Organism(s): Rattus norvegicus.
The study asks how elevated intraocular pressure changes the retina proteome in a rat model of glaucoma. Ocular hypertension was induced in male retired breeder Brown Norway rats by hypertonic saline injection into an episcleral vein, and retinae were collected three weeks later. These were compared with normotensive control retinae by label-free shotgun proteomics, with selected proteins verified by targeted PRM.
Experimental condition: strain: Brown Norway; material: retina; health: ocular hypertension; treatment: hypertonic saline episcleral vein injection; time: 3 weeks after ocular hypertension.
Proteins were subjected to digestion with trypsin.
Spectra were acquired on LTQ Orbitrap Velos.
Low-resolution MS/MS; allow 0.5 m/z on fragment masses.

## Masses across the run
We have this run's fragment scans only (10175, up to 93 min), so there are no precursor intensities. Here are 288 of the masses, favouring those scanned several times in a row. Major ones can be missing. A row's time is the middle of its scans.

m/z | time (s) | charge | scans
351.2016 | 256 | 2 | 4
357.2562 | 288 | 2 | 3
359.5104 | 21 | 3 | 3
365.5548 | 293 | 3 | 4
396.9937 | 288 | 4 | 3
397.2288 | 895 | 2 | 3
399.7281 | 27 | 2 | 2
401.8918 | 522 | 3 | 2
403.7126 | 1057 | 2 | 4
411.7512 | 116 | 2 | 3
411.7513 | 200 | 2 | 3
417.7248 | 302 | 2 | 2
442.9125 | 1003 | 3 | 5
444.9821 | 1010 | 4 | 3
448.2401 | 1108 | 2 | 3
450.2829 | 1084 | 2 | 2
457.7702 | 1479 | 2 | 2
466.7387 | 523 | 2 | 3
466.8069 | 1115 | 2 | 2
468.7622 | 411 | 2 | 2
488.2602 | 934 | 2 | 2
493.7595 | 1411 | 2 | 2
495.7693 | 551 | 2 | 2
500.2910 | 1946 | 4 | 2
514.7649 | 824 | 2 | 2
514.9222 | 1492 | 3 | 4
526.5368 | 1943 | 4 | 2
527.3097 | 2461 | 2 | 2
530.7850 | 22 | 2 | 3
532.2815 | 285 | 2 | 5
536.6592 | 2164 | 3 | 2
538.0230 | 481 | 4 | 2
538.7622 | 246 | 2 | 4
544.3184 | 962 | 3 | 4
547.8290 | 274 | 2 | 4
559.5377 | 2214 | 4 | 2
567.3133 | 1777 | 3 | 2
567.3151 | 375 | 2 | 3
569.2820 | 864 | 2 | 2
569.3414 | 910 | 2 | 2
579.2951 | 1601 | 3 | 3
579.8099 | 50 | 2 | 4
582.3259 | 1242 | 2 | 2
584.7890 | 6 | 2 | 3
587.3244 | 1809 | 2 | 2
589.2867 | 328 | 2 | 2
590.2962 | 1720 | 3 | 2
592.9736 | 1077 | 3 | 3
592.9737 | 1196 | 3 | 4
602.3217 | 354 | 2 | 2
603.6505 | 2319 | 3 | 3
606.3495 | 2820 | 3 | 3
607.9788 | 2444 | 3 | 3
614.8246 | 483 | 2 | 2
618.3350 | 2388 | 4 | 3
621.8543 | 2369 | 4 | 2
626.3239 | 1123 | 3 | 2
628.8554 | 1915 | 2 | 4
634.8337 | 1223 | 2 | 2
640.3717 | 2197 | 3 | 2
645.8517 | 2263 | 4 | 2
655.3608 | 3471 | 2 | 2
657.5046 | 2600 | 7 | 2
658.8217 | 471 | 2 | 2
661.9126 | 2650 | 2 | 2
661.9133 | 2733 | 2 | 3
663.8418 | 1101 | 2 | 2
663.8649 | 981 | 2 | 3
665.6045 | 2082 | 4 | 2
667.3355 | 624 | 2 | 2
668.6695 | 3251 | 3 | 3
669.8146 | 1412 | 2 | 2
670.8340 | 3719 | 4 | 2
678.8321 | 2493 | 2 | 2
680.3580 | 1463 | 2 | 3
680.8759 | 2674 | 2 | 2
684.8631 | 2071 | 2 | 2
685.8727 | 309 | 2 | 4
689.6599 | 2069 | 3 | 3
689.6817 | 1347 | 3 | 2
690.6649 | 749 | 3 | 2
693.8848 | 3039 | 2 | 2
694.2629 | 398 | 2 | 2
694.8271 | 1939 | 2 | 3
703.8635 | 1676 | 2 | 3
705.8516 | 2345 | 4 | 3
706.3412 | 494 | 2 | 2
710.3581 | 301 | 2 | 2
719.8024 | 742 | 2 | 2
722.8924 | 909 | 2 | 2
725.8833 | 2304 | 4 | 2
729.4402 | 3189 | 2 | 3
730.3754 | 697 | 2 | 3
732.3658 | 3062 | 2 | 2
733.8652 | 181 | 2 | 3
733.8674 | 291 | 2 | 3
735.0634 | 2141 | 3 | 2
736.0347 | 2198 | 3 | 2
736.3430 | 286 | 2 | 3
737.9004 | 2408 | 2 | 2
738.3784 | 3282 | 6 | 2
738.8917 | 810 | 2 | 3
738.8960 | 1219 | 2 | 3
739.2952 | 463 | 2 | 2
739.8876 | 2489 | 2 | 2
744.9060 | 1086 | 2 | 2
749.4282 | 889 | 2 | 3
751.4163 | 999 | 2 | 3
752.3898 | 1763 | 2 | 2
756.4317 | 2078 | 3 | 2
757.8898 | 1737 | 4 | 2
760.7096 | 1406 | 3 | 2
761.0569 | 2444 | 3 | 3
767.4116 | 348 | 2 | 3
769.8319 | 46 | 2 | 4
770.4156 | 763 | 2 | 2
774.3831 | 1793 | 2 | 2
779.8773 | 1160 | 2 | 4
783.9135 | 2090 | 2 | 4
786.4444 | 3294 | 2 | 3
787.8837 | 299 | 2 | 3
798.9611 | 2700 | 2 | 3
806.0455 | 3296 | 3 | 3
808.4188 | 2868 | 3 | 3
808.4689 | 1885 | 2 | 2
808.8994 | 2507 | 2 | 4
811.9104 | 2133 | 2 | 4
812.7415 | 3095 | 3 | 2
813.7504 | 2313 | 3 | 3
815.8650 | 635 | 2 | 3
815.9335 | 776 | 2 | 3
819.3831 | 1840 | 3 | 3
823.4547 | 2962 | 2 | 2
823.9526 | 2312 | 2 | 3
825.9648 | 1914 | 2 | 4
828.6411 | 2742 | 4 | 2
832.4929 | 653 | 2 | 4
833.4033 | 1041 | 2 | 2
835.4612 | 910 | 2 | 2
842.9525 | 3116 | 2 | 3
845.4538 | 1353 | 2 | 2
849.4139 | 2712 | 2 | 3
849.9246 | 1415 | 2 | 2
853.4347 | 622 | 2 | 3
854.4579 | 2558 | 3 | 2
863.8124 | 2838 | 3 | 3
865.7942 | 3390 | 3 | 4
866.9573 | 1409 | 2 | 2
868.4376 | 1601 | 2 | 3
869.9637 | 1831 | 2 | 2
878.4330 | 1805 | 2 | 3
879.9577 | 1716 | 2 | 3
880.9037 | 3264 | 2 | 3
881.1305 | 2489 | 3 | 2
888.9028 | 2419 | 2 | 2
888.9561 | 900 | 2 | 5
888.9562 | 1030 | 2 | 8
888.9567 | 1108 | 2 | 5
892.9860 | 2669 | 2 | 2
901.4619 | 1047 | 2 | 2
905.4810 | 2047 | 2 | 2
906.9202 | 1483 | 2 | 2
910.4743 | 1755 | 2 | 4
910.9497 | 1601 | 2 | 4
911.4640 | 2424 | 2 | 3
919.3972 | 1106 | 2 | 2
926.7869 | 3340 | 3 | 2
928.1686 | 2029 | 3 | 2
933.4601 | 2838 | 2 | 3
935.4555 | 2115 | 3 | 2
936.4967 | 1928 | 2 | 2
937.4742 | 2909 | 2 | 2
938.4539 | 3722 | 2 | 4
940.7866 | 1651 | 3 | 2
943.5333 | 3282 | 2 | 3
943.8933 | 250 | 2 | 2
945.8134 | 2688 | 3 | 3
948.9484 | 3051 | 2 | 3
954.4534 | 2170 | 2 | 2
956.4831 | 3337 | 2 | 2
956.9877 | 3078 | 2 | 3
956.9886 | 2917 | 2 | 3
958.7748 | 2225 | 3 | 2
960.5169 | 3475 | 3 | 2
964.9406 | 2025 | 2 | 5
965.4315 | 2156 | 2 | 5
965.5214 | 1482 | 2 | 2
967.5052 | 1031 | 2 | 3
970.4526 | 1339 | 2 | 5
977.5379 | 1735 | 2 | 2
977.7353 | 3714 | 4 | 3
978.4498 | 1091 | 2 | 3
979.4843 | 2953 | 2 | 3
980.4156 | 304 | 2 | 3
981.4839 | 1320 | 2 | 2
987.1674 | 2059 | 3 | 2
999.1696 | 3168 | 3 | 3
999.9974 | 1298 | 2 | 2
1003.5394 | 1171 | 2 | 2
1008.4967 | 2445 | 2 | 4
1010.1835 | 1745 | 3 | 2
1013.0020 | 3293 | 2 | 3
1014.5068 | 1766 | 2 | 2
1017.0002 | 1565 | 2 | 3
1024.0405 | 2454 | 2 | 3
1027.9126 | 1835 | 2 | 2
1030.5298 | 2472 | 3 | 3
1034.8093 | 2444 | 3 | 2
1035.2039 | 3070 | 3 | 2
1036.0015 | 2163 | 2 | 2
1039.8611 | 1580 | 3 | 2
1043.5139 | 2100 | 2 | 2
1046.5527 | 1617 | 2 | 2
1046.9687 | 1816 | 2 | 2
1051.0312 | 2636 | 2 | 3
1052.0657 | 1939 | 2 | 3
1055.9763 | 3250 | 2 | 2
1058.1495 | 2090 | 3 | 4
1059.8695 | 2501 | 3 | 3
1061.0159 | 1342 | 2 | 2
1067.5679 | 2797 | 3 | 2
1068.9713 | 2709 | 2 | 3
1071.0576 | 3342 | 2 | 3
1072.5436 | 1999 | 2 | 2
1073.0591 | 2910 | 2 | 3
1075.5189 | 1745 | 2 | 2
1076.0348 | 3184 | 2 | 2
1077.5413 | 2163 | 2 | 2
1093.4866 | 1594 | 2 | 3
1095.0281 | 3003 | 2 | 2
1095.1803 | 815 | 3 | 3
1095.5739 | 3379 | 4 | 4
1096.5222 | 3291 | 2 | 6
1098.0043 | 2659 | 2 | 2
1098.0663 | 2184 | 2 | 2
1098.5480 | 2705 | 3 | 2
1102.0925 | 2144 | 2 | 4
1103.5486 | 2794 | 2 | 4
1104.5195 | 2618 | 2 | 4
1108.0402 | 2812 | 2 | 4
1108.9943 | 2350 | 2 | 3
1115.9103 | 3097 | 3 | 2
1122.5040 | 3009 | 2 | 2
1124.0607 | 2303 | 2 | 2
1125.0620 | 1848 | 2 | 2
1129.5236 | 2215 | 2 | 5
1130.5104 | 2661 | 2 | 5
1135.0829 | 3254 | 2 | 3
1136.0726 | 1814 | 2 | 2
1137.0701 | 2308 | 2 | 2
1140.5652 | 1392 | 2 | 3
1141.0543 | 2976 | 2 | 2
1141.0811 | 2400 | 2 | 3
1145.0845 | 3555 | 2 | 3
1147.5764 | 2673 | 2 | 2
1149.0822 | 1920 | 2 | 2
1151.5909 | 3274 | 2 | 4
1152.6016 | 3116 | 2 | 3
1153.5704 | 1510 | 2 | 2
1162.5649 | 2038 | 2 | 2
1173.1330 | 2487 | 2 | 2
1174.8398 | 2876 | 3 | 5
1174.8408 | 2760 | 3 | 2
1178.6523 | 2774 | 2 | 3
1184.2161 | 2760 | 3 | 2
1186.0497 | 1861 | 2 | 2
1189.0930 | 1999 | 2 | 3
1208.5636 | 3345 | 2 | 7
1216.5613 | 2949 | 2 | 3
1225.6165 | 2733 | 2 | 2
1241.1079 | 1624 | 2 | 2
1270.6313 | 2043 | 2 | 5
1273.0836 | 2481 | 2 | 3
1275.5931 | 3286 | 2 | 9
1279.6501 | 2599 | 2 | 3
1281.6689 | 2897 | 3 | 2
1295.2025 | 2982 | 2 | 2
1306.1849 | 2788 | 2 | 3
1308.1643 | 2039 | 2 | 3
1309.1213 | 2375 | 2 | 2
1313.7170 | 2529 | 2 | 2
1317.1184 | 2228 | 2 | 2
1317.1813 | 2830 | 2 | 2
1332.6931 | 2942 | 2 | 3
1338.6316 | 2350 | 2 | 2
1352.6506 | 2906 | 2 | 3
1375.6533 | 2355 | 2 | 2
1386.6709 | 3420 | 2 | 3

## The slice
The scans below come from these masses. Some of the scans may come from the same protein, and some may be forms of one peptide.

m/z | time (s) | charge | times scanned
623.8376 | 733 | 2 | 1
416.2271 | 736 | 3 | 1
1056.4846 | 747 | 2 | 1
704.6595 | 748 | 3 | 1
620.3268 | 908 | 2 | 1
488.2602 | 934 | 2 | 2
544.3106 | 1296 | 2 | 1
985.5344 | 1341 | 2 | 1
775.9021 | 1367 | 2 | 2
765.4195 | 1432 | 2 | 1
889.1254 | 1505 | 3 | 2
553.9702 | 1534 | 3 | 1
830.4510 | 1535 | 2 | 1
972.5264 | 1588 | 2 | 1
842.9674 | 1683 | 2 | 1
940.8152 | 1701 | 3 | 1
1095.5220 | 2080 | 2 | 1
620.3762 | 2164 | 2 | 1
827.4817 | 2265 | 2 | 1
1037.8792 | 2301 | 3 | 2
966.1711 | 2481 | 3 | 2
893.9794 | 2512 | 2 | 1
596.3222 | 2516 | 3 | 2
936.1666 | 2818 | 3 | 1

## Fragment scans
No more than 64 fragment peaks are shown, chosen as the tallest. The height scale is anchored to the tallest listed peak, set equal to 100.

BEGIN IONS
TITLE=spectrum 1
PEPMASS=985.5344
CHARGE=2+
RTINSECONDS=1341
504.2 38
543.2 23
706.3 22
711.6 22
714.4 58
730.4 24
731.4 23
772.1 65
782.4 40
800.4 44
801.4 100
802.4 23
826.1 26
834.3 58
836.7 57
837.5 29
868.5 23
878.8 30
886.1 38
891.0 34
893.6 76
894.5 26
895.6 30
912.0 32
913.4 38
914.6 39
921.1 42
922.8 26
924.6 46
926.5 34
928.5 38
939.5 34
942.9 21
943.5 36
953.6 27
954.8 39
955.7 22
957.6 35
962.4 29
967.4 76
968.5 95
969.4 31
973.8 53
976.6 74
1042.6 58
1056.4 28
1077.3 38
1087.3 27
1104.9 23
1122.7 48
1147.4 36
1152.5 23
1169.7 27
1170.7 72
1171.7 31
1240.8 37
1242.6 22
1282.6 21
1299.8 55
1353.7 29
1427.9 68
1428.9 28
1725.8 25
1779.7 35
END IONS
Leading candidate: LANEDKEQKLALLEEAR (confidence 99%)
Source protein: Ciliary rootlet coiled-coil, rootletin (Crocc, A0A8I5ZM97)
Fragment ions:
| m/z | ion |
|---|---|
| 801.4 | y(7) |
| 893.6 | y(15)^2+ |
| 976.6 | precursor-H2O^2+ |
| 1170.7 | y(10) |
| 1427.9 | y(12) |
| 772.1 | y(13)^2+ |
| 1042.6 | y(9) |
| 714.4 | y(12)^2+ |
| 836.7 | y(14)^2+ |
| 1299.8 | y(11) |
| 800.4 | b(7) |
| 782.4 | b(7)-H2O |
| 914.6 | y(8) |
| 928.5 | b(8) |
| 504.2 | y(4) |
| 1240.8 | b(11) |
| 1171.7 | y(10) 13C |
| 1353.7 | b(12) |
| 1428.9 | y(12) 13C |
| 1056.4 | b(9) |
| 1169.7 | b(10) |
| 730.4 | y(6) |
| 1152.5 | b(10)-NH3 |
| 802.4 | y(7) 13C |
| 543.2 | b(5) |

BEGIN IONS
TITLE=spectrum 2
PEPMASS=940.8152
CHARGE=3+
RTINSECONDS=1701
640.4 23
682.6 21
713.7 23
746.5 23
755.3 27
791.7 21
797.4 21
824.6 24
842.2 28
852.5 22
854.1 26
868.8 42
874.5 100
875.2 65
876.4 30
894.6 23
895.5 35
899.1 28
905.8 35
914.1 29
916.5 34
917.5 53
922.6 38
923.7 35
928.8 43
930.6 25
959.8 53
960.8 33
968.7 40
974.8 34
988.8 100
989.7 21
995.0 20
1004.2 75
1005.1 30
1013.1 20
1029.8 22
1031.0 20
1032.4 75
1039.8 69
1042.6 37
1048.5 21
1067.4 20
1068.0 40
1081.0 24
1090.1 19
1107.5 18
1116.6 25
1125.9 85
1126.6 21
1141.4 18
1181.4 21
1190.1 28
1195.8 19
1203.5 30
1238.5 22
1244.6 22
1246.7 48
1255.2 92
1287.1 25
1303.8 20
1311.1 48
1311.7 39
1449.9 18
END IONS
Leading candidate: AQLEEATAAHAQQVKELQEQTGNLGR (confidence 90%)
Source protein: Ciliary rootlet coiled-coil, rootletin (Crocc, A0A8I5ZM97)
Fragment ions:
| m/z | ion |
|---|---|
| 874.5 | y(8) |
| 1125.9 | y(21)^2+ |
| 1004.2 | y(18)^2+ |
| 1039.8 | y(19)^2+ |
| 917.5 | y(25)^3+ |
| 1311.1 | y(24)^2+ |
| 968.7 | y(17)^2+ |
| 1190.1 | y(22)^2+ |
| 1029.8 | b(19)-H2O^2+ |
| 1244.6 | y(11) |
| 1238.5 | b(23)^2+ |
| 797.4 | b(8)-NH3 |
| 1090.1 | y(20)^2+ |

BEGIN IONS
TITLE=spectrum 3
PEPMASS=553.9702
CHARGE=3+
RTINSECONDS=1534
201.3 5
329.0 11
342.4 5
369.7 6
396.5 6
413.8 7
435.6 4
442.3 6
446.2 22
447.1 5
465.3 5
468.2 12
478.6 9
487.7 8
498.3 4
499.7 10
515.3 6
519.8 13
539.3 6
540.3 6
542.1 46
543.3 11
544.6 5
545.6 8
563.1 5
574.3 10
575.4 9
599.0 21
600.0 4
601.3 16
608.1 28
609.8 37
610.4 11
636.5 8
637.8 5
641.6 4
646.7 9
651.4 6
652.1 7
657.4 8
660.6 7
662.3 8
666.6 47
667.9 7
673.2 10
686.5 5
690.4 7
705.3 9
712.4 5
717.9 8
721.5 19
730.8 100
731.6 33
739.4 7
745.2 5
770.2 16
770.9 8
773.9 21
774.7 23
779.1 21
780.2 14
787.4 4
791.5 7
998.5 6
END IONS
Leading candidate: LSGALAKVEESEGTLR (confidence 99%)
Source protein: Ciliary rootlet coiled-coil, rootletin (Crocc, A0A8I5ZM97)
Fragment ions:
| m/z | ion |
|---|---|
| 730.8 | y(14)^2+ |
| 666.6 | y(12)^2+ |
| 609.8 | y(11)^2+ |
| 608.1 | b(12)^2+ |
| 446.2 | y(4) |
| 599.0 | b(12)-H2O^2+ |
| 773.9 | y(15)^2+ |
| 721.5 | y(14)-H2O^2+ |
| 329.0 | b(4) |
| 574.3 | y(10)^2+ |
| 499.7 | b(10)^2+ |
| 636.5 | b(13)^2+ |
| 662.3 | y(6) |
| 791.5 | y(7) |
| 998.5 | b(10) |
| 442.3 | b(5) |
| 447.1 | y(4) 13C |
| 641.6 | b(7) |

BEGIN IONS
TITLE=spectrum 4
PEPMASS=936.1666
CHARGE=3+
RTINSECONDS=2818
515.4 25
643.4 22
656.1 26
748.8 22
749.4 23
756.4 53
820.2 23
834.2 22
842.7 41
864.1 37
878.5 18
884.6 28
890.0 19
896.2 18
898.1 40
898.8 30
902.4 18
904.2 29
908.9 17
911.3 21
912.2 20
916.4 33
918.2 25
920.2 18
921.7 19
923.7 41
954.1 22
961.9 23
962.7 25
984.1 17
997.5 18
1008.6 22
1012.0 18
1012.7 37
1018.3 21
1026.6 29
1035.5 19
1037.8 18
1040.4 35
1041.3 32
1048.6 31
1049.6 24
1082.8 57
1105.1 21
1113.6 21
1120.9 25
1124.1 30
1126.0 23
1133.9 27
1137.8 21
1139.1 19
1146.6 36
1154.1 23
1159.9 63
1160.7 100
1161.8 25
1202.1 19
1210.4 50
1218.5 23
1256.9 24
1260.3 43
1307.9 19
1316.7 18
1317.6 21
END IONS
Leading candidate: GELANLELQRGDAEGQLQQLQQVLR (confidence 99%)
Source protein: Ciliary rootlet coiled-coil, rootletin (Crocc, A0A8I5ZM97)
Fragment ions:
| m/z | ion |
|---|---|
| 1082.8 | b(20)^2+ |
| 756.4 | y(6) |
| 1210.4 | b(22)^2+ |
| 1260.3 | b(23)^2+ |
| 898.1 | b(17)^2+ |
| 1012.7 | y(8) |
| 1146.6 | b(21)^2+ |
| 1040.4 | y(18)^2+ |
| 884.6 | y(7) |
| 656.1 | y(11)^2+ |
| 515.4 | y(4) |
| 961.9 | b(18)^2+ |
| 643.4 | y(5) |
| 748.8 | b(14)^2+ |
| 1105.1 | y(19)^2+ |
| 1316.7 | b(24)^2+ |
| 920.2 | y(16)^2+ |
| 984.1 | y(17)^2+ |

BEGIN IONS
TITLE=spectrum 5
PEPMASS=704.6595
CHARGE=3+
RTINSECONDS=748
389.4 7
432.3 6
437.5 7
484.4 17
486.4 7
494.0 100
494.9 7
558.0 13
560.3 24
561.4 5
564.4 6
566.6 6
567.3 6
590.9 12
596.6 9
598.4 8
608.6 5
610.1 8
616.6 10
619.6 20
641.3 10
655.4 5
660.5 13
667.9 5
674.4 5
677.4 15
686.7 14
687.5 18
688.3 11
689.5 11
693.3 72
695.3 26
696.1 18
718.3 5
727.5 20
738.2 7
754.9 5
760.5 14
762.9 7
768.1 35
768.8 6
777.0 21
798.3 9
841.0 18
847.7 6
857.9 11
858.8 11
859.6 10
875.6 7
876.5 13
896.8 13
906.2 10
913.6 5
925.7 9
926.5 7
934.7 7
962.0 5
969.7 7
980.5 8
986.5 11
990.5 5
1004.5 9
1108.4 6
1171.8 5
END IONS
Leading candidate: QHTQLEDQQEDTVQEGAR (confidence 99%)
Source protein: Ciliary rootlet coiled-coil, rootletin (Crocc, A0A8I5ZM97)
Fragment ions:
| m/z | ion |
|---|---|
| 768.1 | b(13)-H2O^2+ |
| 560.3 | y(5) |
| 777.0 | b(13)^2+ |
| 727.5 | b(12)^2+ |
| 619.6 | b(10)^2+ |
| 841.0 | b(14)^2+ |
| 760.5 | y(7) |
| 558.0 | y(10)-H2O^2+ |
| 641.3 | y(6)-H2O |
| 1004.5 | y(9) |
| 980.5 | b(8) |
| 875.6 | y(8) |
| 432.3 | y(4) |
| 1108.4 | b(9) |
| 561.4 | y(5) 13C |

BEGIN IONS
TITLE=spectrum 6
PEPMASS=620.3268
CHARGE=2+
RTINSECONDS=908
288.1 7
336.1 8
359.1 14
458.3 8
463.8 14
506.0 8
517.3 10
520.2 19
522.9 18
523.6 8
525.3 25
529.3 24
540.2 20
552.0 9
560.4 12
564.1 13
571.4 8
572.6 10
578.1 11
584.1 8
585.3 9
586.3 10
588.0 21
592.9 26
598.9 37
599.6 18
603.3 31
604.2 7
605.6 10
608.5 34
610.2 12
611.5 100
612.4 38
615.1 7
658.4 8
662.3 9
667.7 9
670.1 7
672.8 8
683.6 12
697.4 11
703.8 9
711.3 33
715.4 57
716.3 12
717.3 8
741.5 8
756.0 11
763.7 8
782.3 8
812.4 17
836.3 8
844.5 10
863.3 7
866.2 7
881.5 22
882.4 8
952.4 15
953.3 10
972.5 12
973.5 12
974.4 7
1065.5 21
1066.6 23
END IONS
Leading candidate: (pyro)-QRQEGEAVALR (confidence 99%)
Source protein: Ciliary rootlet coiled-coil, rootletin (Crocc, A0A8I5ZM97)
Fragment ions:
| m/z | ion |
|---|---|
| 611.5 | precursor-H2O^2+ |
| 715.4 | y(7) |
| 711.3 | b(6) |
| 525.3 | b(4) |
| 529.3 | y(5) |
| 881.5 | b(8) |
| 1065.5 | b(10) |
| 952.4 | b(9) |
| 972.5 | y(9) |
| 716.3 | y(7) 13C |
| 697.4 | y(7)-H2O |
| 844.5 | y(8) |
| 953.3 | b(9) 13C |
| 658.4 | y(6) |
| 882.4 | b(8) 13C |
| 458.3 | y(4) |
| 782.3 | b(7) |
| 288.1 | y(2) |
| 863.3 | b(8)-H2O |

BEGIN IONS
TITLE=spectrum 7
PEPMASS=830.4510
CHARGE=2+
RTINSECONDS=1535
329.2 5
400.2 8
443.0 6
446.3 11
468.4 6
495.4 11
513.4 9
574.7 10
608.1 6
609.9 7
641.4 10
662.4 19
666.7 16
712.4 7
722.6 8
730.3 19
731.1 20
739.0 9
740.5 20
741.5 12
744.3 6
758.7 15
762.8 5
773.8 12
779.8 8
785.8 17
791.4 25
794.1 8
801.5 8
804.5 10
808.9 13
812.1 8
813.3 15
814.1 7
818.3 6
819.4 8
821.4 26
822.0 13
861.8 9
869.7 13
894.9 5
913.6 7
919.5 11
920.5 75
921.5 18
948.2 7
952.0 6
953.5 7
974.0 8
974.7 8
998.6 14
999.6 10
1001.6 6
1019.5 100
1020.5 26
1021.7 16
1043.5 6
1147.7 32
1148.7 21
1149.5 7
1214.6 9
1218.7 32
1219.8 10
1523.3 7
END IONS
The same neutral mass as scan 3, in a different charge state and at about the same time. The peaks in common include that scan's b(7), b(10), y(4), y(6), y(7), y(10)^2+, y(11)^2+ and y(12)^2+.
Leading candidate: LSGALAKVEESEGTLR (confidence 99%)
Source protein: Ciliary rootlet coiled-coil, rootletin (Crocc, A0A8I5ZM97)
Fragment ions:
| m/z | ion |
|---|---|
| 1019.5 | y(9) |
| 920.5 | y(8) |
| 1147.7 | y(10) |
| 1218.7 | y(11) |
| 821.4 | precursor-H2O^2+ |
| 1020.5 | y(9) 13C |
| 791.4 | y(7) |
| 1148.7 | y(10) 13C |
| 740.5 | b(8) |
| 662.4 | y(6) |
| 921.5 | y(8) 13C |
| 666.7 | y(12)^2+ |
| 998.6 | b(10) |
| 869.7 | b(9) |
| 741.5 | b(8) 13C |
| 495.4 | b(6)-H2O |
| 446.3 | y(4) |
| 1219.8 | y(11) 13C |
| 641.4 | b(7) |
| 574.7 | y(10)^2+ |
| 999.6 | b(10) 13C |
| 1214.6 | b(12) |
| 513.4 | b(6) |
| 722.6 | b(8)-H2O |
| 712.4 | a(8) |
| 609.9 | y(11)^2+ |
| 1001.6 | y(9)-H2O |
| 329.2 | b(4) |

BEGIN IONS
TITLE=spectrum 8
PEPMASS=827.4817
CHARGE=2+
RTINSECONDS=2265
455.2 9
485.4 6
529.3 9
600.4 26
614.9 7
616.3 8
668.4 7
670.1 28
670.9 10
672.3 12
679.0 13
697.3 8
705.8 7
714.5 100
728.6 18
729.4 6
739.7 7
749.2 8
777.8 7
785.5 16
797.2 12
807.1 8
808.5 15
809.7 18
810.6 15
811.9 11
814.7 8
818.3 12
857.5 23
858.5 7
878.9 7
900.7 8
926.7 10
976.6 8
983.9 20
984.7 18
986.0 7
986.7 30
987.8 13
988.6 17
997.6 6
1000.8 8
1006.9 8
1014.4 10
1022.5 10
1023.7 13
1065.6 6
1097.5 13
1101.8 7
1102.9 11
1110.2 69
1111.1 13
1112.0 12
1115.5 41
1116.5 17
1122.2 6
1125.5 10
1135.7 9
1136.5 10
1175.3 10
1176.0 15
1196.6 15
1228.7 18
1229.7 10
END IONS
Leading candidate: LIAQLEEEKAALLGR (confidence 99%)
Source protein: Ciliary rootlet coiled-coil, rootletin (Crocc, A0A8I5ZM97)
Fragment ions:
| m/z | ion |
|---|---|
| 714.5 | y(13)^2+ |
| 1115.5 | y(10) |
| 986.7 | y(9) |
| 600.4 | y(6) |
| 857.5 | y(8) |
| 728.6 | y(7) |
| 1228.7 | y(11) |
| 1116.5 | y(10) 13C |
| 1196.6 | b(11) |
| 679.0 | y(12)^2+ |
| 987.8 | y(9) 13C |
| 818.3 | precursor-H2O^2+ |
| 1125.5 | b(10) |
| 1229.7 | y(11) 13C |
| 926.7 | b(8) |
| 529.3 | y(5) |
| 668.4 | b(6) |
| 858.5 | y(8) 13C |
| 614.9 | y(11)^2+ |
| 729.4 | y(7) 13C |

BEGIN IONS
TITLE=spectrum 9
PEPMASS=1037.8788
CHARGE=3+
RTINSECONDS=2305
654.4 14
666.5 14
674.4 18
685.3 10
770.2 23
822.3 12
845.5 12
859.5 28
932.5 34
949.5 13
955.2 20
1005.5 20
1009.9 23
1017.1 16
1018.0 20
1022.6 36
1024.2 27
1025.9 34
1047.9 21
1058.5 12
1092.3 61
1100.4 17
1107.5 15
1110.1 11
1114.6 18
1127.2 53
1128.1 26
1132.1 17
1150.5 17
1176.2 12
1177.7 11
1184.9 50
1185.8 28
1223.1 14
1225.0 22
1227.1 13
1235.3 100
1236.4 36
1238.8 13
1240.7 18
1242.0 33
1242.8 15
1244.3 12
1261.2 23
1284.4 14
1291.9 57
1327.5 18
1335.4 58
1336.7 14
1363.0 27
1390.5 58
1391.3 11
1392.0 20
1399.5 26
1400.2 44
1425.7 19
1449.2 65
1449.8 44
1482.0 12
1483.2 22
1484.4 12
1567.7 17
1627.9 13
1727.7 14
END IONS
Leading candidate: SKVQSLTDALAQSSASLTSSQDKNLYLQK (confidence 90%)
Source protein: Ciliary rootlet coiled-coil, rootletin (Crocc, A0A8I5ZM97)
Fragment ions:
| m/z | ion |
|---|---|
| 1235.3 | y(23)^2+ |
| 1449.2 | y(27)^2+ |
| 1335.4 | y(25)^2+ |
| 1291.9 | y(24)^2+ |
| 1127.2 | y(21)^2+ |
| 1184.9 | y(22)^2+ |
| 859.5 | b(8) |
| 1363.0 | b(26)^2+ |
| 1399.5 | y(26)^2+ |
| 1225.0 | b(24)^2+ |
| 1483.2 | b(28)^2+ |
| 1114.6 | b(11) |

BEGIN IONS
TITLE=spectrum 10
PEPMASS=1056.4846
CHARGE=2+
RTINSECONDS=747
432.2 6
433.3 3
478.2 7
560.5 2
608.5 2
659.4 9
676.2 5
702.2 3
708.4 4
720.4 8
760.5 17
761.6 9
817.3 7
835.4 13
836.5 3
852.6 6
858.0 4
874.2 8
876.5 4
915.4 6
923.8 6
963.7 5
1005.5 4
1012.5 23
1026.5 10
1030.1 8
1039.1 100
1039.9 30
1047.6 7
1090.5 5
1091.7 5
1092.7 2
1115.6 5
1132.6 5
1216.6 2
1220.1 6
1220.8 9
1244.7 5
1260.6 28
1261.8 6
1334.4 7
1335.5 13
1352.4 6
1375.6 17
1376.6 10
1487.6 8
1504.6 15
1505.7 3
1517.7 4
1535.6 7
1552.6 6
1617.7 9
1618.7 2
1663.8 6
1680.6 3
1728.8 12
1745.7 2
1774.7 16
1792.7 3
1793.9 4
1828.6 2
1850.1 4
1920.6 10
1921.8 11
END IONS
Leading candidate: QHTQLEDQQEDTVQEGAR (confidence 99%)
Source protein: Ciliary rootlet coiled-coil, rootletin (Crocc, A0A8I5ZM97)
Fragment ions:
| m/z | ion |
|---|---|
| 1260.6 | y(11) |
| 760.5 | y(7) |
| 1375.6 | y(12) |
| 1504.6 | y(13) |
| 835.4 | b(7)-NH3 |
| 1335.5 | b(11)-NH3 |
| 1728.8 | y(15)-NH3 |
| 1376.6 | y(12) 13C |
| 761.6 | y(7) 13C |
| 1617.7 | y(14) |
| 659.4 | y(6) |
| 720.4 | b(6)-NH3 |
| 1487.6 | y(13)-NH3 |
| 1334.4 | b(11)-H2O |
| 478.2 | b(4)-NH3 |
| 1535.6 | b(13)-NH3 |
| 1047.6 | precursor-H2O^2+ |
| 1663.8 | b(14)-NH3 |
| 1552.6 | b(13) |
| 1352.4 | b(11) |
| 432.2 | y(4) |
| 1132.6 | y(10) |
| 1090.5 | b(9)-H2O |
| 1115.6 | y(10)-NH3 |
| 836.5 | b(7)-NH3 13C |
| 1505.7 | y(13) 13C |
| 1680.6 | b(14) |
| 1792.7 | b(15)-NH3 |
| 1618.7 | y(14) 13C |
| 1745.7 | y(15) |

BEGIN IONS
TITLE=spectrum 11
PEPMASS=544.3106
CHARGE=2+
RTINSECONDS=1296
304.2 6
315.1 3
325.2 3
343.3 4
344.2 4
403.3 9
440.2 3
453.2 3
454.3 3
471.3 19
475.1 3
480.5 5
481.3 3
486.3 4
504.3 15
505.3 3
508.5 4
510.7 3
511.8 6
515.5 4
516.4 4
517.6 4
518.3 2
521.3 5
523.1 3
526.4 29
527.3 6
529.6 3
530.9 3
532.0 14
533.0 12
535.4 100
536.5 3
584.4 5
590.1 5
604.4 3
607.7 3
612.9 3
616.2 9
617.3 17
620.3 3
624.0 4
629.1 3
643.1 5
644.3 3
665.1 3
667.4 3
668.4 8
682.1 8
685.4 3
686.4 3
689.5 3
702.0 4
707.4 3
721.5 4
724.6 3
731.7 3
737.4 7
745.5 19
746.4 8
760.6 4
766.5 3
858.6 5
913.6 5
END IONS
Leading candidate: AGTLQLTVER (confidence 99%)
Source protein: Ciliary rootlet coiled-coil, rootletin (Crocc, A0A8I5ZM97)
Fragment ions:
| m/z | ion |
|---|---|
| 535.4 | precursor-H2O^2+ |
| 471.3 | b(5) |
| 745.5 | y(6) |
| 617.3 | y(5) |
| 504.3 | y(4) |
| 403.3 | y(3) |
| 668.4 | b(7)-NH3 |
| 746.4 | y(6) 13C |
| 304.2 | y(2) |
| 584.4 | b(6) |
| 913.6 | b(9) |
| 858.6 | y(7) |
| 343.3 | b(4) |
| 486.3 | y(4)-H2O |
| 685.4 | b(7) |
| 505.3 | y(4) 13C |
| 667.4 | b(7)-H2O |
| 766.5 | b(8)-H2O |
| 454.3 | b(5)-NH3 |
| 325.2 | b(4)-H2O |

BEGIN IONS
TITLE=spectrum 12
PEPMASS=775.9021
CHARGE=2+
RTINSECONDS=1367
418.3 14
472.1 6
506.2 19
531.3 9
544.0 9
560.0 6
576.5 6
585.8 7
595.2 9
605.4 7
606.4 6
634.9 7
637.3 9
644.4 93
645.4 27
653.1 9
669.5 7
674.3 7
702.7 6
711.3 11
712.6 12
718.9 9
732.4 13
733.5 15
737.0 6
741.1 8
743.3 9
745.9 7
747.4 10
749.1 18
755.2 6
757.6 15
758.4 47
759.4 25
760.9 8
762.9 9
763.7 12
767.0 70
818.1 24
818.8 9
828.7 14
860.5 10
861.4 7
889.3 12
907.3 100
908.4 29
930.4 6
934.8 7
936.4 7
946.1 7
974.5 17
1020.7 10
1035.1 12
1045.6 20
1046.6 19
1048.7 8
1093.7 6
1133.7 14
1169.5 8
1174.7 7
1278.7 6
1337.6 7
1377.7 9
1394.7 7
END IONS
Leading candidate: GRYEASQDLLGSVR (confidence 99%)
Source protein: Ciliary rootlet coiled-coil, rootletin (Crocc, A0A8I5ZM97)
Fragment ions:
| m/z | ion |
|---|---|
| 907.3 | b(8) |
| 644.4 | y(6) |
| 767.0 | precursor-H2O^2+ |
| 908.4 | b(8) 13C |
| 645.4 | y(6) 13C |
| 1045.6 | y(10) |
| 506.2 | b(4) |
| 974.5 | y(9) |
| 418.3 | y(4) |
| 1133.7 | b(10) |
| 747.4 | y(13)^2+ |
| 531.3 | y(5) |
| 1337.6 | y(12) |
| 1174.7 | y(11) |
| 669.5 | y(12)^2+ |

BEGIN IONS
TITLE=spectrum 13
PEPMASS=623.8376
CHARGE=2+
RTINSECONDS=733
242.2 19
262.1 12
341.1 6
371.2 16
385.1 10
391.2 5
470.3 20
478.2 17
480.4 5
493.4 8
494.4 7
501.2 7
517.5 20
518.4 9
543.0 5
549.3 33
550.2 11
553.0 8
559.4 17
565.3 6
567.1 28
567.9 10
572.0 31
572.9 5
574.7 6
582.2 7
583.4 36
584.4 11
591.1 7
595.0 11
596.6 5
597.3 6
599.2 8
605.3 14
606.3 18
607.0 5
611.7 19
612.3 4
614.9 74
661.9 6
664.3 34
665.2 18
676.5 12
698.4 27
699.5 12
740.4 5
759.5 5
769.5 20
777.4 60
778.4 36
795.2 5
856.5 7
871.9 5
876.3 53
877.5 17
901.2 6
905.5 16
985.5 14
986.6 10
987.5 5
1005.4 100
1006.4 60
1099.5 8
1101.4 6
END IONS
Leading candidate: LKEVLDASESR (confidence 99%)
Source protein: Ciliary rootlet coiled-coil, rootletin (Crocc, A0A8I5ZM97)
Fragment ions:
| m/z | ion |
|---|---|
| 1005.4 | y(9) |
| 614.9 | precursor-H2O^2+ |
| 1006.4 | y(9) 13C |
| 777.4 | y(7) |
| 876.3 | y(8) |
| 583.4 | b(5) |
| 778.4 | y(7) 13C |
| 664.3 | y(6) |
| 549.3 | y(5) |
| 698.4 | b(6) |
| 769.5 | b(7) |
| 470.3 | b(4) |
| 242.2 | b(2) |
| 665.2 | y(6) 13C |
| 877.5 | y(8) 13C |
| 478.2 | y(4) |
| 371.2 | b(3) |
| 985.5 | b(9) |
| 262.1 | y(2) |
| 699.5 | b(6) 13C |
| 584.4 | b(5) 13C |
| 550.2 | y(5) 13C |
| 986.6 | b(9) 13C |
| 856.5 | b(8) |
| 565.3 | b(5)-H2O |
| 391.2 | y(3) |

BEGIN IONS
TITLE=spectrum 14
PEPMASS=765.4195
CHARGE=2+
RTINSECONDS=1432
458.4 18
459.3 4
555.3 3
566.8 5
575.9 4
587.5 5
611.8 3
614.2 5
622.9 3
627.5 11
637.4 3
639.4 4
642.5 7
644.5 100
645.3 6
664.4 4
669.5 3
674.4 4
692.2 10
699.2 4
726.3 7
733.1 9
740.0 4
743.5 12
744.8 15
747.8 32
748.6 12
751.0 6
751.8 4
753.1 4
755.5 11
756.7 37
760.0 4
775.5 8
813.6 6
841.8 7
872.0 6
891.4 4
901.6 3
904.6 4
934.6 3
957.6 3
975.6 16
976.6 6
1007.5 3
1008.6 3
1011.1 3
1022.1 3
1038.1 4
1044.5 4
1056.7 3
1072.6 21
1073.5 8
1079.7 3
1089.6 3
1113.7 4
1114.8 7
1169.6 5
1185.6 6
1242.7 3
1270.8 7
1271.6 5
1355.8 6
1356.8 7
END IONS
Leading candidate: LEGVRAETSELGLR (confidence 99%)
Source protein: Ciliary rootlet coiled-coil, rootletin (Crocc, A0A8I5ZM97)
Fragment ions:
| m/z | ion |
|---|---|
| 644.5 | y(12)^2+ |
| 756.7 | precursor-H2O^2+ |
| 1072.6 | b(10) |
| 458.4 | y(4) |
| 975.6 | y(9) |
| 755.5 | b(7) |
| 775.5 | y(7) |
| 1073.5 | b(10) 13C |
| 1270.8 | y(12)-NH3 |
| 976.6 | y(9) 13C |
| 1355.8 | b(13) |
| 1185.6 | b(11) |
| 587.5 | y(5) |
| 1271.6 | y(12)-NH3 13C |
| 1113.7 | y(10)-H2O |
| 674.4 | y(6) |
| 459.3 | y(4) 13C |
| 904.6 | y(8) |
| 957.6 | y(9)-H2O |
| 1242.7 | b(12) |

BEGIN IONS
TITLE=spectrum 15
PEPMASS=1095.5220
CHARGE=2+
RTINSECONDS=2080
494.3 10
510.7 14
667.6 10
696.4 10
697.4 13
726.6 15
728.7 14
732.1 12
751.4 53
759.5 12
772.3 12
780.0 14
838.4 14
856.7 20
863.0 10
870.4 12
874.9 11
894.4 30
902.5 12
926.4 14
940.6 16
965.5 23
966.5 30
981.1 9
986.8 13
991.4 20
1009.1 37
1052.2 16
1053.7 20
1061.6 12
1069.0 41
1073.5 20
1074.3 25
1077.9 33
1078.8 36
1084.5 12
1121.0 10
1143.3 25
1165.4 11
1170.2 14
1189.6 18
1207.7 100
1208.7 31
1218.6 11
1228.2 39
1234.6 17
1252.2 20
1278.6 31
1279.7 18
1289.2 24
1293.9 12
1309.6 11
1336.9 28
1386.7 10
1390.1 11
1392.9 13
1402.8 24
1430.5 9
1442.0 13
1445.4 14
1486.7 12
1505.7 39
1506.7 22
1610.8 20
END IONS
Leading candidate: EQLDQANLANQTLSEDIC(cam)K (confidence 90%)
Source protein: Ciliary rootlet coiled-coil, rootletin (Crocc, A0A8I5ZM97)
Fragment ions:
| m/z | ion |
|---|---|
| 1207.7 | y(10) |
| 751.4 | y(6) |
| 1505.7 | y(13) |
| 1278.6 | y(11) |
| 1208.7 | y(10) 13C |
| 894.4 | b(8)-H2O |
| 966.5 | b(9)-NH3 |
| 965.5 | y(8) |
| 1506.7 | y(13) 13C |
| 1279.7 | y(11) 13C |
| 1189.6 | y(10)-H2O |
| 1309.6 | b(12)-NH3 |
| 696.4 | y(12)^2+ |

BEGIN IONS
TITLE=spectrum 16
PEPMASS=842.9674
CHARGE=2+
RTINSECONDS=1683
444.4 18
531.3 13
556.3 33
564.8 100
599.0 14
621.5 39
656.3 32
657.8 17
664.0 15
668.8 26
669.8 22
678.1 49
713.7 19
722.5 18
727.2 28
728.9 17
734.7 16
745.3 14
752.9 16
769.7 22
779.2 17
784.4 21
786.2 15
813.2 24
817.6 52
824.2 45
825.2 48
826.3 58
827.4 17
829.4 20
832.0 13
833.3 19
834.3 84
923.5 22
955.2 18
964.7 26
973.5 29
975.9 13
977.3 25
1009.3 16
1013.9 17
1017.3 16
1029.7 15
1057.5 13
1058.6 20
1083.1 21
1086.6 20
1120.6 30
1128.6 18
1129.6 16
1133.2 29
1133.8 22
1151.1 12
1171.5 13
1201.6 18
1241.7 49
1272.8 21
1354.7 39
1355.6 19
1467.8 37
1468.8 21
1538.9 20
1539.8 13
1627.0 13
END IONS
Leading candidate: REQLEADSQALLLAK (confidence 99%)
Source protein: Ciliary rootlet coiled-coil, rootletin (Crocc, A0A8I5ZM97)
Fragment ions:
| m/z | ion |
|---|---|
| 564.8 | b(10)^2+ |
| 834.3 | precursor-H2O^2+ |
| 678.1 | b(12)^2+ |
| 1241.7 | b(11) |
| 621.5 | b(11)^2+ |
| 1354.7 | b(12) |
| 1467.8 | b(13) |
| 656.3 | b(5) |
| 727.2 | b(6) |
| 1468.8 | b(13) 13C |
| 1538.9 | b(14) |
| 1355.6 | b(12) 13C |
| 444.4 | y(4) |
| 1128.6 | b(10) |
| 1029.7 | y(10) |
| 1539.8 | b(14) 13C |
| 1057.5 | b(9) |

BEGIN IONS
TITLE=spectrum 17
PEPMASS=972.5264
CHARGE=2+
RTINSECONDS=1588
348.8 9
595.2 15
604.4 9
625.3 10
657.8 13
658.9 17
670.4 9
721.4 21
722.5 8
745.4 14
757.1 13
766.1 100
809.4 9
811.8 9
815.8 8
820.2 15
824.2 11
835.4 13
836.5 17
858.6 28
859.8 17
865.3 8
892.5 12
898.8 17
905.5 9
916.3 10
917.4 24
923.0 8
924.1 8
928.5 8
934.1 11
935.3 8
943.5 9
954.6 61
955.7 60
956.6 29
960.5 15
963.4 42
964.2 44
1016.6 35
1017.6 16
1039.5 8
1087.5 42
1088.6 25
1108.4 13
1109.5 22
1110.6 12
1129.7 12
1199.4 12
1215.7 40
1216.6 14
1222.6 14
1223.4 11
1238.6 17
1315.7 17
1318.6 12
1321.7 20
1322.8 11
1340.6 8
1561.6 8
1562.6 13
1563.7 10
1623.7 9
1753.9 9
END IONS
Leading candidate: QVADSEVKAGTLQLTVER (confidence 90%)
Source protein: Ciliary rootlet coiled-coil, rootletin (Crocc, A0A8I5ZM97)
Fragment ions:
| m/z | ion |
|---|---|
| 766.1 | y(14)^2+ |
| 963.4 | precursor-H2O^2+ |
| 1087.5 | y(10) |
| 1215.7 | y(11) |
| 1016.6 | y(9) |
| 858.6 | y(7) |
| 1088.6 | y(10) 13C |
| 859.8 | y(7) 13C |
| 1017.6 | y(9) 13C |
| 1216.6 | y(11) 13C |
| 745.4 | y(6) |
| 928.5 | b(9) |

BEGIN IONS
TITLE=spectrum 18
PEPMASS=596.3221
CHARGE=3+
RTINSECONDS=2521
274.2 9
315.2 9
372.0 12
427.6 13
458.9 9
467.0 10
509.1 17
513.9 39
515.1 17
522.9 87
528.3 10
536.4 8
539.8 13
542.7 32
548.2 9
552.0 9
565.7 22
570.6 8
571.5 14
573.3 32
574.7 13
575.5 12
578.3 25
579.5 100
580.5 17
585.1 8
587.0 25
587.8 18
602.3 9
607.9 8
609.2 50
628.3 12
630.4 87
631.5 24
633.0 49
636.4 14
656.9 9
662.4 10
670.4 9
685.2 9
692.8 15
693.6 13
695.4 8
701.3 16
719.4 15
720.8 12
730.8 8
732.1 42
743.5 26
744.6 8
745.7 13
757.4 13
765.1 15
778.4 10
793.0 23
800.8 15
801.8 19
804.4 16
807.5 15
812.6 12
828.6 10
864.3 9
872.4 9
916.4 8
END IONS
Leading candidate: MGTERDLLQLGGELVR (confidence 99%)
Source protein: Ciliary rootlet coiled-coil, rootletin (Crocc, A0A8I5ZM97)
Fragment ions:
| m/z | ion |
|---|---|
| 579.5 | b(10)^2+ |
| 522.9 | b(9)^2+ |
| 630.4 | y(6) |
| 513.9 | b(9)-H2O^2+ |
| 573.3 | y(5) |
| 743.5 | y(7) |
| 631.5 | y(6) 13C |
| 636.4 | b(12)^2+ |
| 757.4 | b(14)^2+ |
| 828.6 | y(15)^2+ |
| 458.9 | b(8)^2+ |
| 274.2 | y(2) |
| 685.2 | y(12)^2+ |
| 916.4 | b(8) |
| 744.6 | y(7) 13C |
| 607.9 | b(11)^2+ |

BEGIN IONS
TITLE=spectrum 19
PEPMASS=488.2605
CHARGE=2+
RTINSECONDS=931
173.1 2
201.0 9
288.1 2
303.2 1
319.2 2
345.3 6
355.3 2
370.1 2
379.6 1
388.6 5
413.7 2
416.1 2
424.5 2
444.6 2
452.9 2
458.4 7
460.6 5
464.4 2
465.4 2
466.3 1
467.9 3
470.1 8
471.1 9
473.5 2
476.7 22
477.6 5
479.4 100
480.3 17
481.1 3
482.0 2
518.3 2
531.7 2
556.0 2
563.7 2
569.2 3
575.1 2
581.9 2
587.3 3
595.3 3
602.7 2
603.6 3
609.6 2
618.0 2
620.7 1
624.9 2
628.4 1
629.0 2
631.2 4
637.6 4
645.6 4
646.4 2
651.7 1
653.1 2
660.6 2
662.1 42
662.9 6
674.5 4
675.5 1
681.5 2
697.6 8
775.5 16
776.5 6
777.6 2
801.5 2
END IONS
Against scan 14, the neutral mass is about 554.32 Da lighter. The peaks in common include scan 14's y(4), y(5), y(6) and y(7). Shifted by that mass: scan 14's b(7) to 201.0 (b(2) here), b(10) to 518.3 (b(5) here), b(11) to 631.2 (b(6) here), b(13) to 801.5 (b(8) here).
Leading candidate: AETSELGLR (confidence 99%)
Source protein: Ciliary rootlet coiled-coil, rootletin (Crocc, A0A8I5ZM97)
Fragment ions:
| m/z | ion |
|---|---|
| 479.4 | precursor-H2O^2+ |
| 775.5 | y(7) |
| 201.0 | b(2) |
| 458.4 | y(4) |
| 345.3 | y(3) |
| 776.5 | y(7) 13C |
| 631.2 | b(6) |
| 674.5 | y(6) |
| 587.3 | y(5) |
| 288.1 | y(2) |
| 518.3 | b(5) |
| 801.5 | b(8) |
| 675.5 | y(6) 13C |

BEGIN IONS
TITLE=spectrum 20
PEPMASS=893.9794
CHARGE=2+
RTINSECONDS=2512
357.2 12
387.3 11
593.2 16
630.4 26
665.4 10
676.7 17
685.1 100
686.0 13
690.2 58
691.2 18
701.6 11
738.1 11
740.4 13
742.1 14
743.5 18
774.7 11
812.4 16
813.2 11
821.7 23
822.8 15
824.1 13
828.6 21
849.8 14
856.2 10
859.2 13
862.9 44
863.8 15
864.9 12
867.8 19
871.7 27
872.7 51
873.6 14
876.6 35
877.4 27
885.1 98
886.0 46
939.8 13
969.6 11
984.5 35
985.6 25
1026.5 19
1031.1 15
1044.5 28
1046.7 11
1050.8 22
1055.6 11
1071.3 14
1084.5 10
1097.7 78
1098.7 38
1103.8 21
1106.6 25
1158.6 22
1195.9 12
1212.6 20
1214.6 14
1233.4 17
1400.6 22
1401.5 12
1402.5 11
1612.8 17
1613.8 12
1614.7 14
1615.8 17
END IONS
The same neutral mass as scan 18, in a different charge state and at about the same time. Recurring here: that scan's y(6), y(7), y(12)^2+ and y(15)^2+.
Leading candidate: MGTERDLLQLGGELVR (confidence 99%)
Source protein: Ciliary rootlet coiled-coil, rootletin (Crocc, A0A8I5ZM97)
Fragment ions:
| m/z | ion |
|---|---|
| 685.1 | y(12)^2+ |
| 885.1 | precursor-H2O^2+ |
| 1097.7 | y(10) |
| 690.2 | b(6) |
| 1098.7 | y(10) 13C |
| 984.5 | y(9) |
| 1044.5 | b(9) |
| 630.4 | y(6) |
| 985.6 | y(9) 13C |
| 1400.6 | b(13) |
| 828.6 | y(15)^2+ |
| 1212.6 | y(11) |
| 1026.5 | b(9)-H2O |
| 743.5 | y(7) |
| 691.2 | b(6) 13C |
| 1612.8 | b(15) |
| 1214.6 | b(11) |
| 1401.5 | b(13) 13C |
| 1613.8 | b(15) 13C |
| 387.3 | y(3) |

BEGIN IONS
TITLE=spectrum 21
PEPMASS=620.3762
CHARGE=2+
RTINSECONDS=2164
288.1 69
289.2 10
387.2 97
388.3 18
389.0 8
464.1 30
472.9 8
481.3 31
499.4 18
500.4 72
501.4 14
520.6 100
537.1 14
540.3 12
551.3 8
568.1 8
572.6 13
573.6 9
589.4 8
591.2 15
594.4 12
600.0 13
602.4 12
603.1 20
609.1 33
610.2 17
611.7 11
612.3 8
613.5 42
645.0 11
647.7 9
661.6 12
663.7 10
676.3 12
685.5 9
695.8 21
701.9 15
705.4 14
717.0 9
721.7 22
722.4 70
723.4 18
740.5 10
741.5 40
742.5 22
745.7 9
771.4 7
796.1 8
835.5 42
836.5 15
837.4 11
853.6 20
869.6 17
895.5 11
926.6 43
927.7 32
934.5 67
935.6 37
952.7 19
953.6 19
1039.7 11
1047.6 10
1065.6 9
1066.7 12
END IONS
Leading candidate: EALGQQILVLR (confidence 99%)
Source protein: Ciliary rootlet coiled-coil, rootletin (Crocc, A0A8I5ZM97)
Fragment ions:
| m/z | ion |
|---|---|
| 520.6 | y(9)^2+ |
| 387.2 | y(3) |
| 500.4 | y(4) |
| 722.4 | b(7)-H2O |
| 288.1 | y(2) |
| 934.5 | b(9)-H2O |
| 926.6 | y(8) |
| 835.5 | b(8)-H2O |
| 613.5 | y(5) |
| 741.5 | y(6) |
| 935.6 | b(9)-H2O 13C |
| 927.7 | y(8) 13C |
| 481.3 | b(5)-H2O |
| 464.1 | y(8)^2+ |
| 742.5 | y(6) 13C |
| 853.6 | b(8) |
| 952.7 | b(9) |
| 388.3 | y(3) 13C |
| 499.4 | b(5) |
| 869.6 | y(7) |
| 836.5 | b(8)-H2O 13C |
| 501.4 | y(4) 13C |
| 1039.7 | y(9) |
| 611.7 | precursor-H2O^2+ |
| 740.5 | b(7) |
| 1047.6 | b(10)-H2O |
| 1065.6 | b(10) |

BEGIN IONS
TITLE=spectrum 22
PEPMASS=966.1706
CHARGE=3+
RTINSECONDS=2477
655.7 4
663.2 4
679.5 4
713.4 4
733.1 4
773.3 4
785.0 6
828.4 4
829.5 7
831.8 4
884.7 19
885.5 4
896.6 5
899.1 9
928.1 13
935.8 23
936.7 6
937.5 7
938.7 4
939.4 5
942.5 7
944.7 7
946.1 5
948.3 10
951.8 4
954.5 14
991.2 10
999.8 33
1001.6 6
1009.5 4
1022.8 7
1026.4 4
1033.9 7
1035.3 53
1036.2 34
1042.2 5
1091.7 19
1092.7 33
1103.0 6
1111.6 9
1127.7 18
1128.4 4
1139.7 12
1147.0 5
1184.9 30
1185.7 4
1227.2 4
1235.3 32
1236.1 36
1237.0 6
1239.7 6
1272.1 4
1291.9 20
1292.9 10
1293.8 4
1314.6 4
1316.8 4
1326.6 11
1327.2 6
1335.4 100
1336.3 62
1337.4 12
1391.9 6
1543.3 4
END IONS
Compared with scan 9, this peptide measures about 215.12 Da lighter. Shared peaks include that scan's y(22)^2+, y(23)^2+, y(24)^2+ and y(25)^2+.
Leading candidate: VQSLTDALAQSSASLTSSQDKNLYLQK (confidence 90%)
Source protein: Ciliary rootlet coiled-coil, rootletin (Crocc, A0A8I5ZM97)
Fragment ions:
| m/z | ion |
|---|---|
| 1335.4 | y(25)^2+ |
| 1035.3 | y(19)^2+ |
| 999.8 | y(18)^2+ |
| 1235.3 | y(23)^2+ |
| 1184.9 | y(22)^2+ |
| 935.8 | y(17)^2+ |
| 1291.9 | y(24)^2+ |
| 884.7 | y(25)-H2O^3+ |
| 1091.7 | y(20)^2+ |
| 1326.6 | y(25)-H2O^2+ or y(25)-NH3^2+ |
| 1009.5 | b(10)-H2O |
| 828.4 | b(8) |

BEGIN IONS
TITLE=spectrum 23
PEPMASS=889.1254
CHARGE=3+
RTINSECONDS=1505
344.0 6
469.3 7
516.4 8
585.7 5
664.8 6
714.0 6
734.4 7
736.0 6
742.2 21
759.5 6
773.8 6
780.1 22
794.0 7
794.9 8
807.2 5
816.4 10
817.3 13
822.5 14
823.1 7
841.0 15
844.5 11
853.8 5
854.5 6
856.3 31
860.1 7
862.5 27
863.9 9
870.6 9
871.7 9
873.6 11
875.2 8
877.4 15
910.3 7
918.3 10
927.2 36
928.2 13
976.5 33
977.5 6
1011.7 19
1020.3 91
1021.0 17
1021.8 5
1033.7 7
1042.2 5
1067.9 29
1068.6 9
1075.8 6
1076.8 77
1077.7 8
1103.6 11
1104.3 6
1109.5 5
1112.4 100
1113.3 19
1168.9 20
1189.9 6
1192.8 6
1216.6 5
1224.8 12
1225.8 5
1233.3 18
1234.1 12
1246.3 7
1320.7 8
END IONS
Leading candidate: VTELALSVEHLQNQNTEKDQVNR (confidence 99%)
Source protein: Ciliary rootlet coiled-coil, rootletin (Crocc, A0A8I5ZM97)
Fragment ions:
| m/z | ion |
|---|---|
| 1112.4 | y(19)^2+ |
| 1020.3 | y(17)^2+ |
| 1076.8 | y(18)^2+ |
| 927.2 | y(15)^2+ |
| 976.5 | y(16)^2+ |
| 856.3 | y(22)^3+ |
| 862.5 | y(14)^2+ |
| 1168.9 | y(20)^2+ |
| 1233.3 | y(21)^2+ |
| 822.5 | y(21)^3+ |
| 1103.6 | y(9) |
| 516.4 | y(4) |
| 1320.7 | b(12) |
| 1246.3 | b(22)^2+ |
| 794.0 | y(13)^2+ |
| 759.5 | y(6) |
| 1192.8 | b(11) |

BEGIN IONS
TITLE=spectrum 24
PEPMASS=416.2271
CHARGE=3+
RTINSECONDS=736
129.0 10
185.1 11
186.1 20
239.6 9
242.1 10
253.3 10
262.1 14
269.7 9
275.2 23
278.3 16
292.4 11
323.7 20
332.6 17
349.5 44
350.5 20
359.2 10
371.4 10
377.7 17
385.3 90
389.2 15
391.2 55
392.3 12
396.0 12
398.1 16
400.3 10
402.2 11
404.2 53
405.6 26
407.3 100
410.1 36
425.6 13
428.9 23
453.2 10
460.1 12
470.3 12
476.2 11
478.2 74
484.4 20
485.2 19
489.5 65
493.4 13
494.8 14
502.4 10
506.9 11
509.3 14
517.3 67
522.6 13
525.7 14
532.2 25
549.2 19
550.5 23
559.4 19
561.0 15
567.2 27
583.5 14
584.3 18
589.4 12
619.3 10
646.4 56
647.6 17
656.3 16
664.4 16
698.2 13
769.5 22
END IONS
The same neutral mass as scan 13, at another charge and at about the same time. Recurring here: scan 13's b(4), b(5), b(7), y(2), y(3), y(4), y(5) and y(6).
Leading candidate: LKEVLDASESR (confidence 99%)
Source protein: Ciliary rootlet coiled-coil, rootletin (Crocc, A0A8I5ZM97)
Fragment ions:
| m/z | ion |
|---|---|
| 385.3 | b(7)^2+ |
| 478.2 | y(4) |
| 391.2 | y(3) |
| 349.5 | b(6)^2+ |
| 410.1 | precursor-H2O^3+ |
| 567.2 | y(10)^2+ |
| 275.2 | y(5)^2+ |
| 428.9 | b(8)^2+ |
| 769.5 | b(7) |
| 549.2 | y(5) |
| 332.6 | y(6)^2+ |
| 664.4 | y(6) |
| 389.2 | y(7)^2+ |
| 262.1 | y(2) |
| 583.5 | b(5) |
| 493.4 | b(9)^2+ |
| 470.3 | b(4) |
| 392.3 | y(3) 13C |
| 292.4 | b(5)^2+ |
| 242.1 | b(2) |

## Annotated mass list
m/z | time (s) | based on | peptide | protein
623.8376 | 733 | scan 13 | LKEVLDASESR | Crocc
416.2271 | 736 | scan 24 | LKEVLDASESR | Crocc
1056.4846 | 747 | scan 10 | QHTQLEDQQEDTVQEGAR | Crocc
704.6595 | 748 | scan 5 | QHTQLEDQQEDTVQEGAR | Crocc
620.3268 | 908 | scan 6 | (pyro)-QRQEGEAVALR | Crocc
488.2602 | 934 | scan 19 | AETSELGLR | Crocc
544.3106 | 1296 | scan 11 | AGTLQLTVER | Crocc
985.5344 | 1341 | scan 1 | LANEDKEQKLALLEEAR | Crocc
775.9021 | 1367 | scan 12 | GRYEASQDLLGSVR | Crocc
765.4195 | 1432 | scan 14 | LEGVRAETSELGLR | Crocc
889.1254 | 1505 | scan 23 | VTELALSVEHLQNQNTEKDQVNR | Crocc
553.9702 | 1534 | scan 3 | LSGALAKVEESEGTLR | Crocc
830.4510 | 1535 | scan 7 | LSGALAKVEESEGTLR | Crocc
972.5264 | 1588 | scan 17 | QVADSEVKAGTLQLTVER | Crocc
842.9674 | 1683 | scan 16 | REQLEADSQALLLAK | Crocc
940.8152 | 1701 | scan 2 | AQLEEATAAHAQQVKELQEQTGNLGR | Crocc
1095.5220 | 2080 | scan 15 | EQLDQANLANQTLSEDIC(cam)K | Crocc
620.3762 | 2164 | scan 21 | EALGQQILVLR | Crocc
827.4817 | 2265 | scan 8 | LIAQLEEEKAALLGR | Crocc
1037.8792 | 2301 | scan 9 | SKVQSLTDALAQSSASLTSSQDKNLYLQK | Crocc
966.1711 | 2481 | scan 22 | VQSLTDALAQSSASLTSSQDKNLYLQK | Crocc
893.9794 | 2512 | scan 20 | MGTERDLLQLGGELVR | Crocc
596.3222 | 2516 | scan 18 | MGTERDLLQLGGELVR | Crocc
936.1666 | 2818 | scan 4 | GELANLELQRGDAEGQLQQLQQVLR | Crocc

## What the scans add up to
- Scans 1, 2, 3, 4, 5, 6, 7, 8, 9, 10, 11, 12, 13, 14, 15, 16, 17, 18, 19, 20, 21, 22, 23 and 24: 20 peptides of Ciliary rootlet coiled-coil, rootletin (Crocc, A0A8I5ZM97). These scans cover residues 243-261, 317-332, 401-423, 542-555, 641-658, 760-774, 818-828, 929-943, 1124-1149, 1240-1256, 1393-1406, 1634-1644, 1686-1748 and 1790-1825 of its 1986 residues.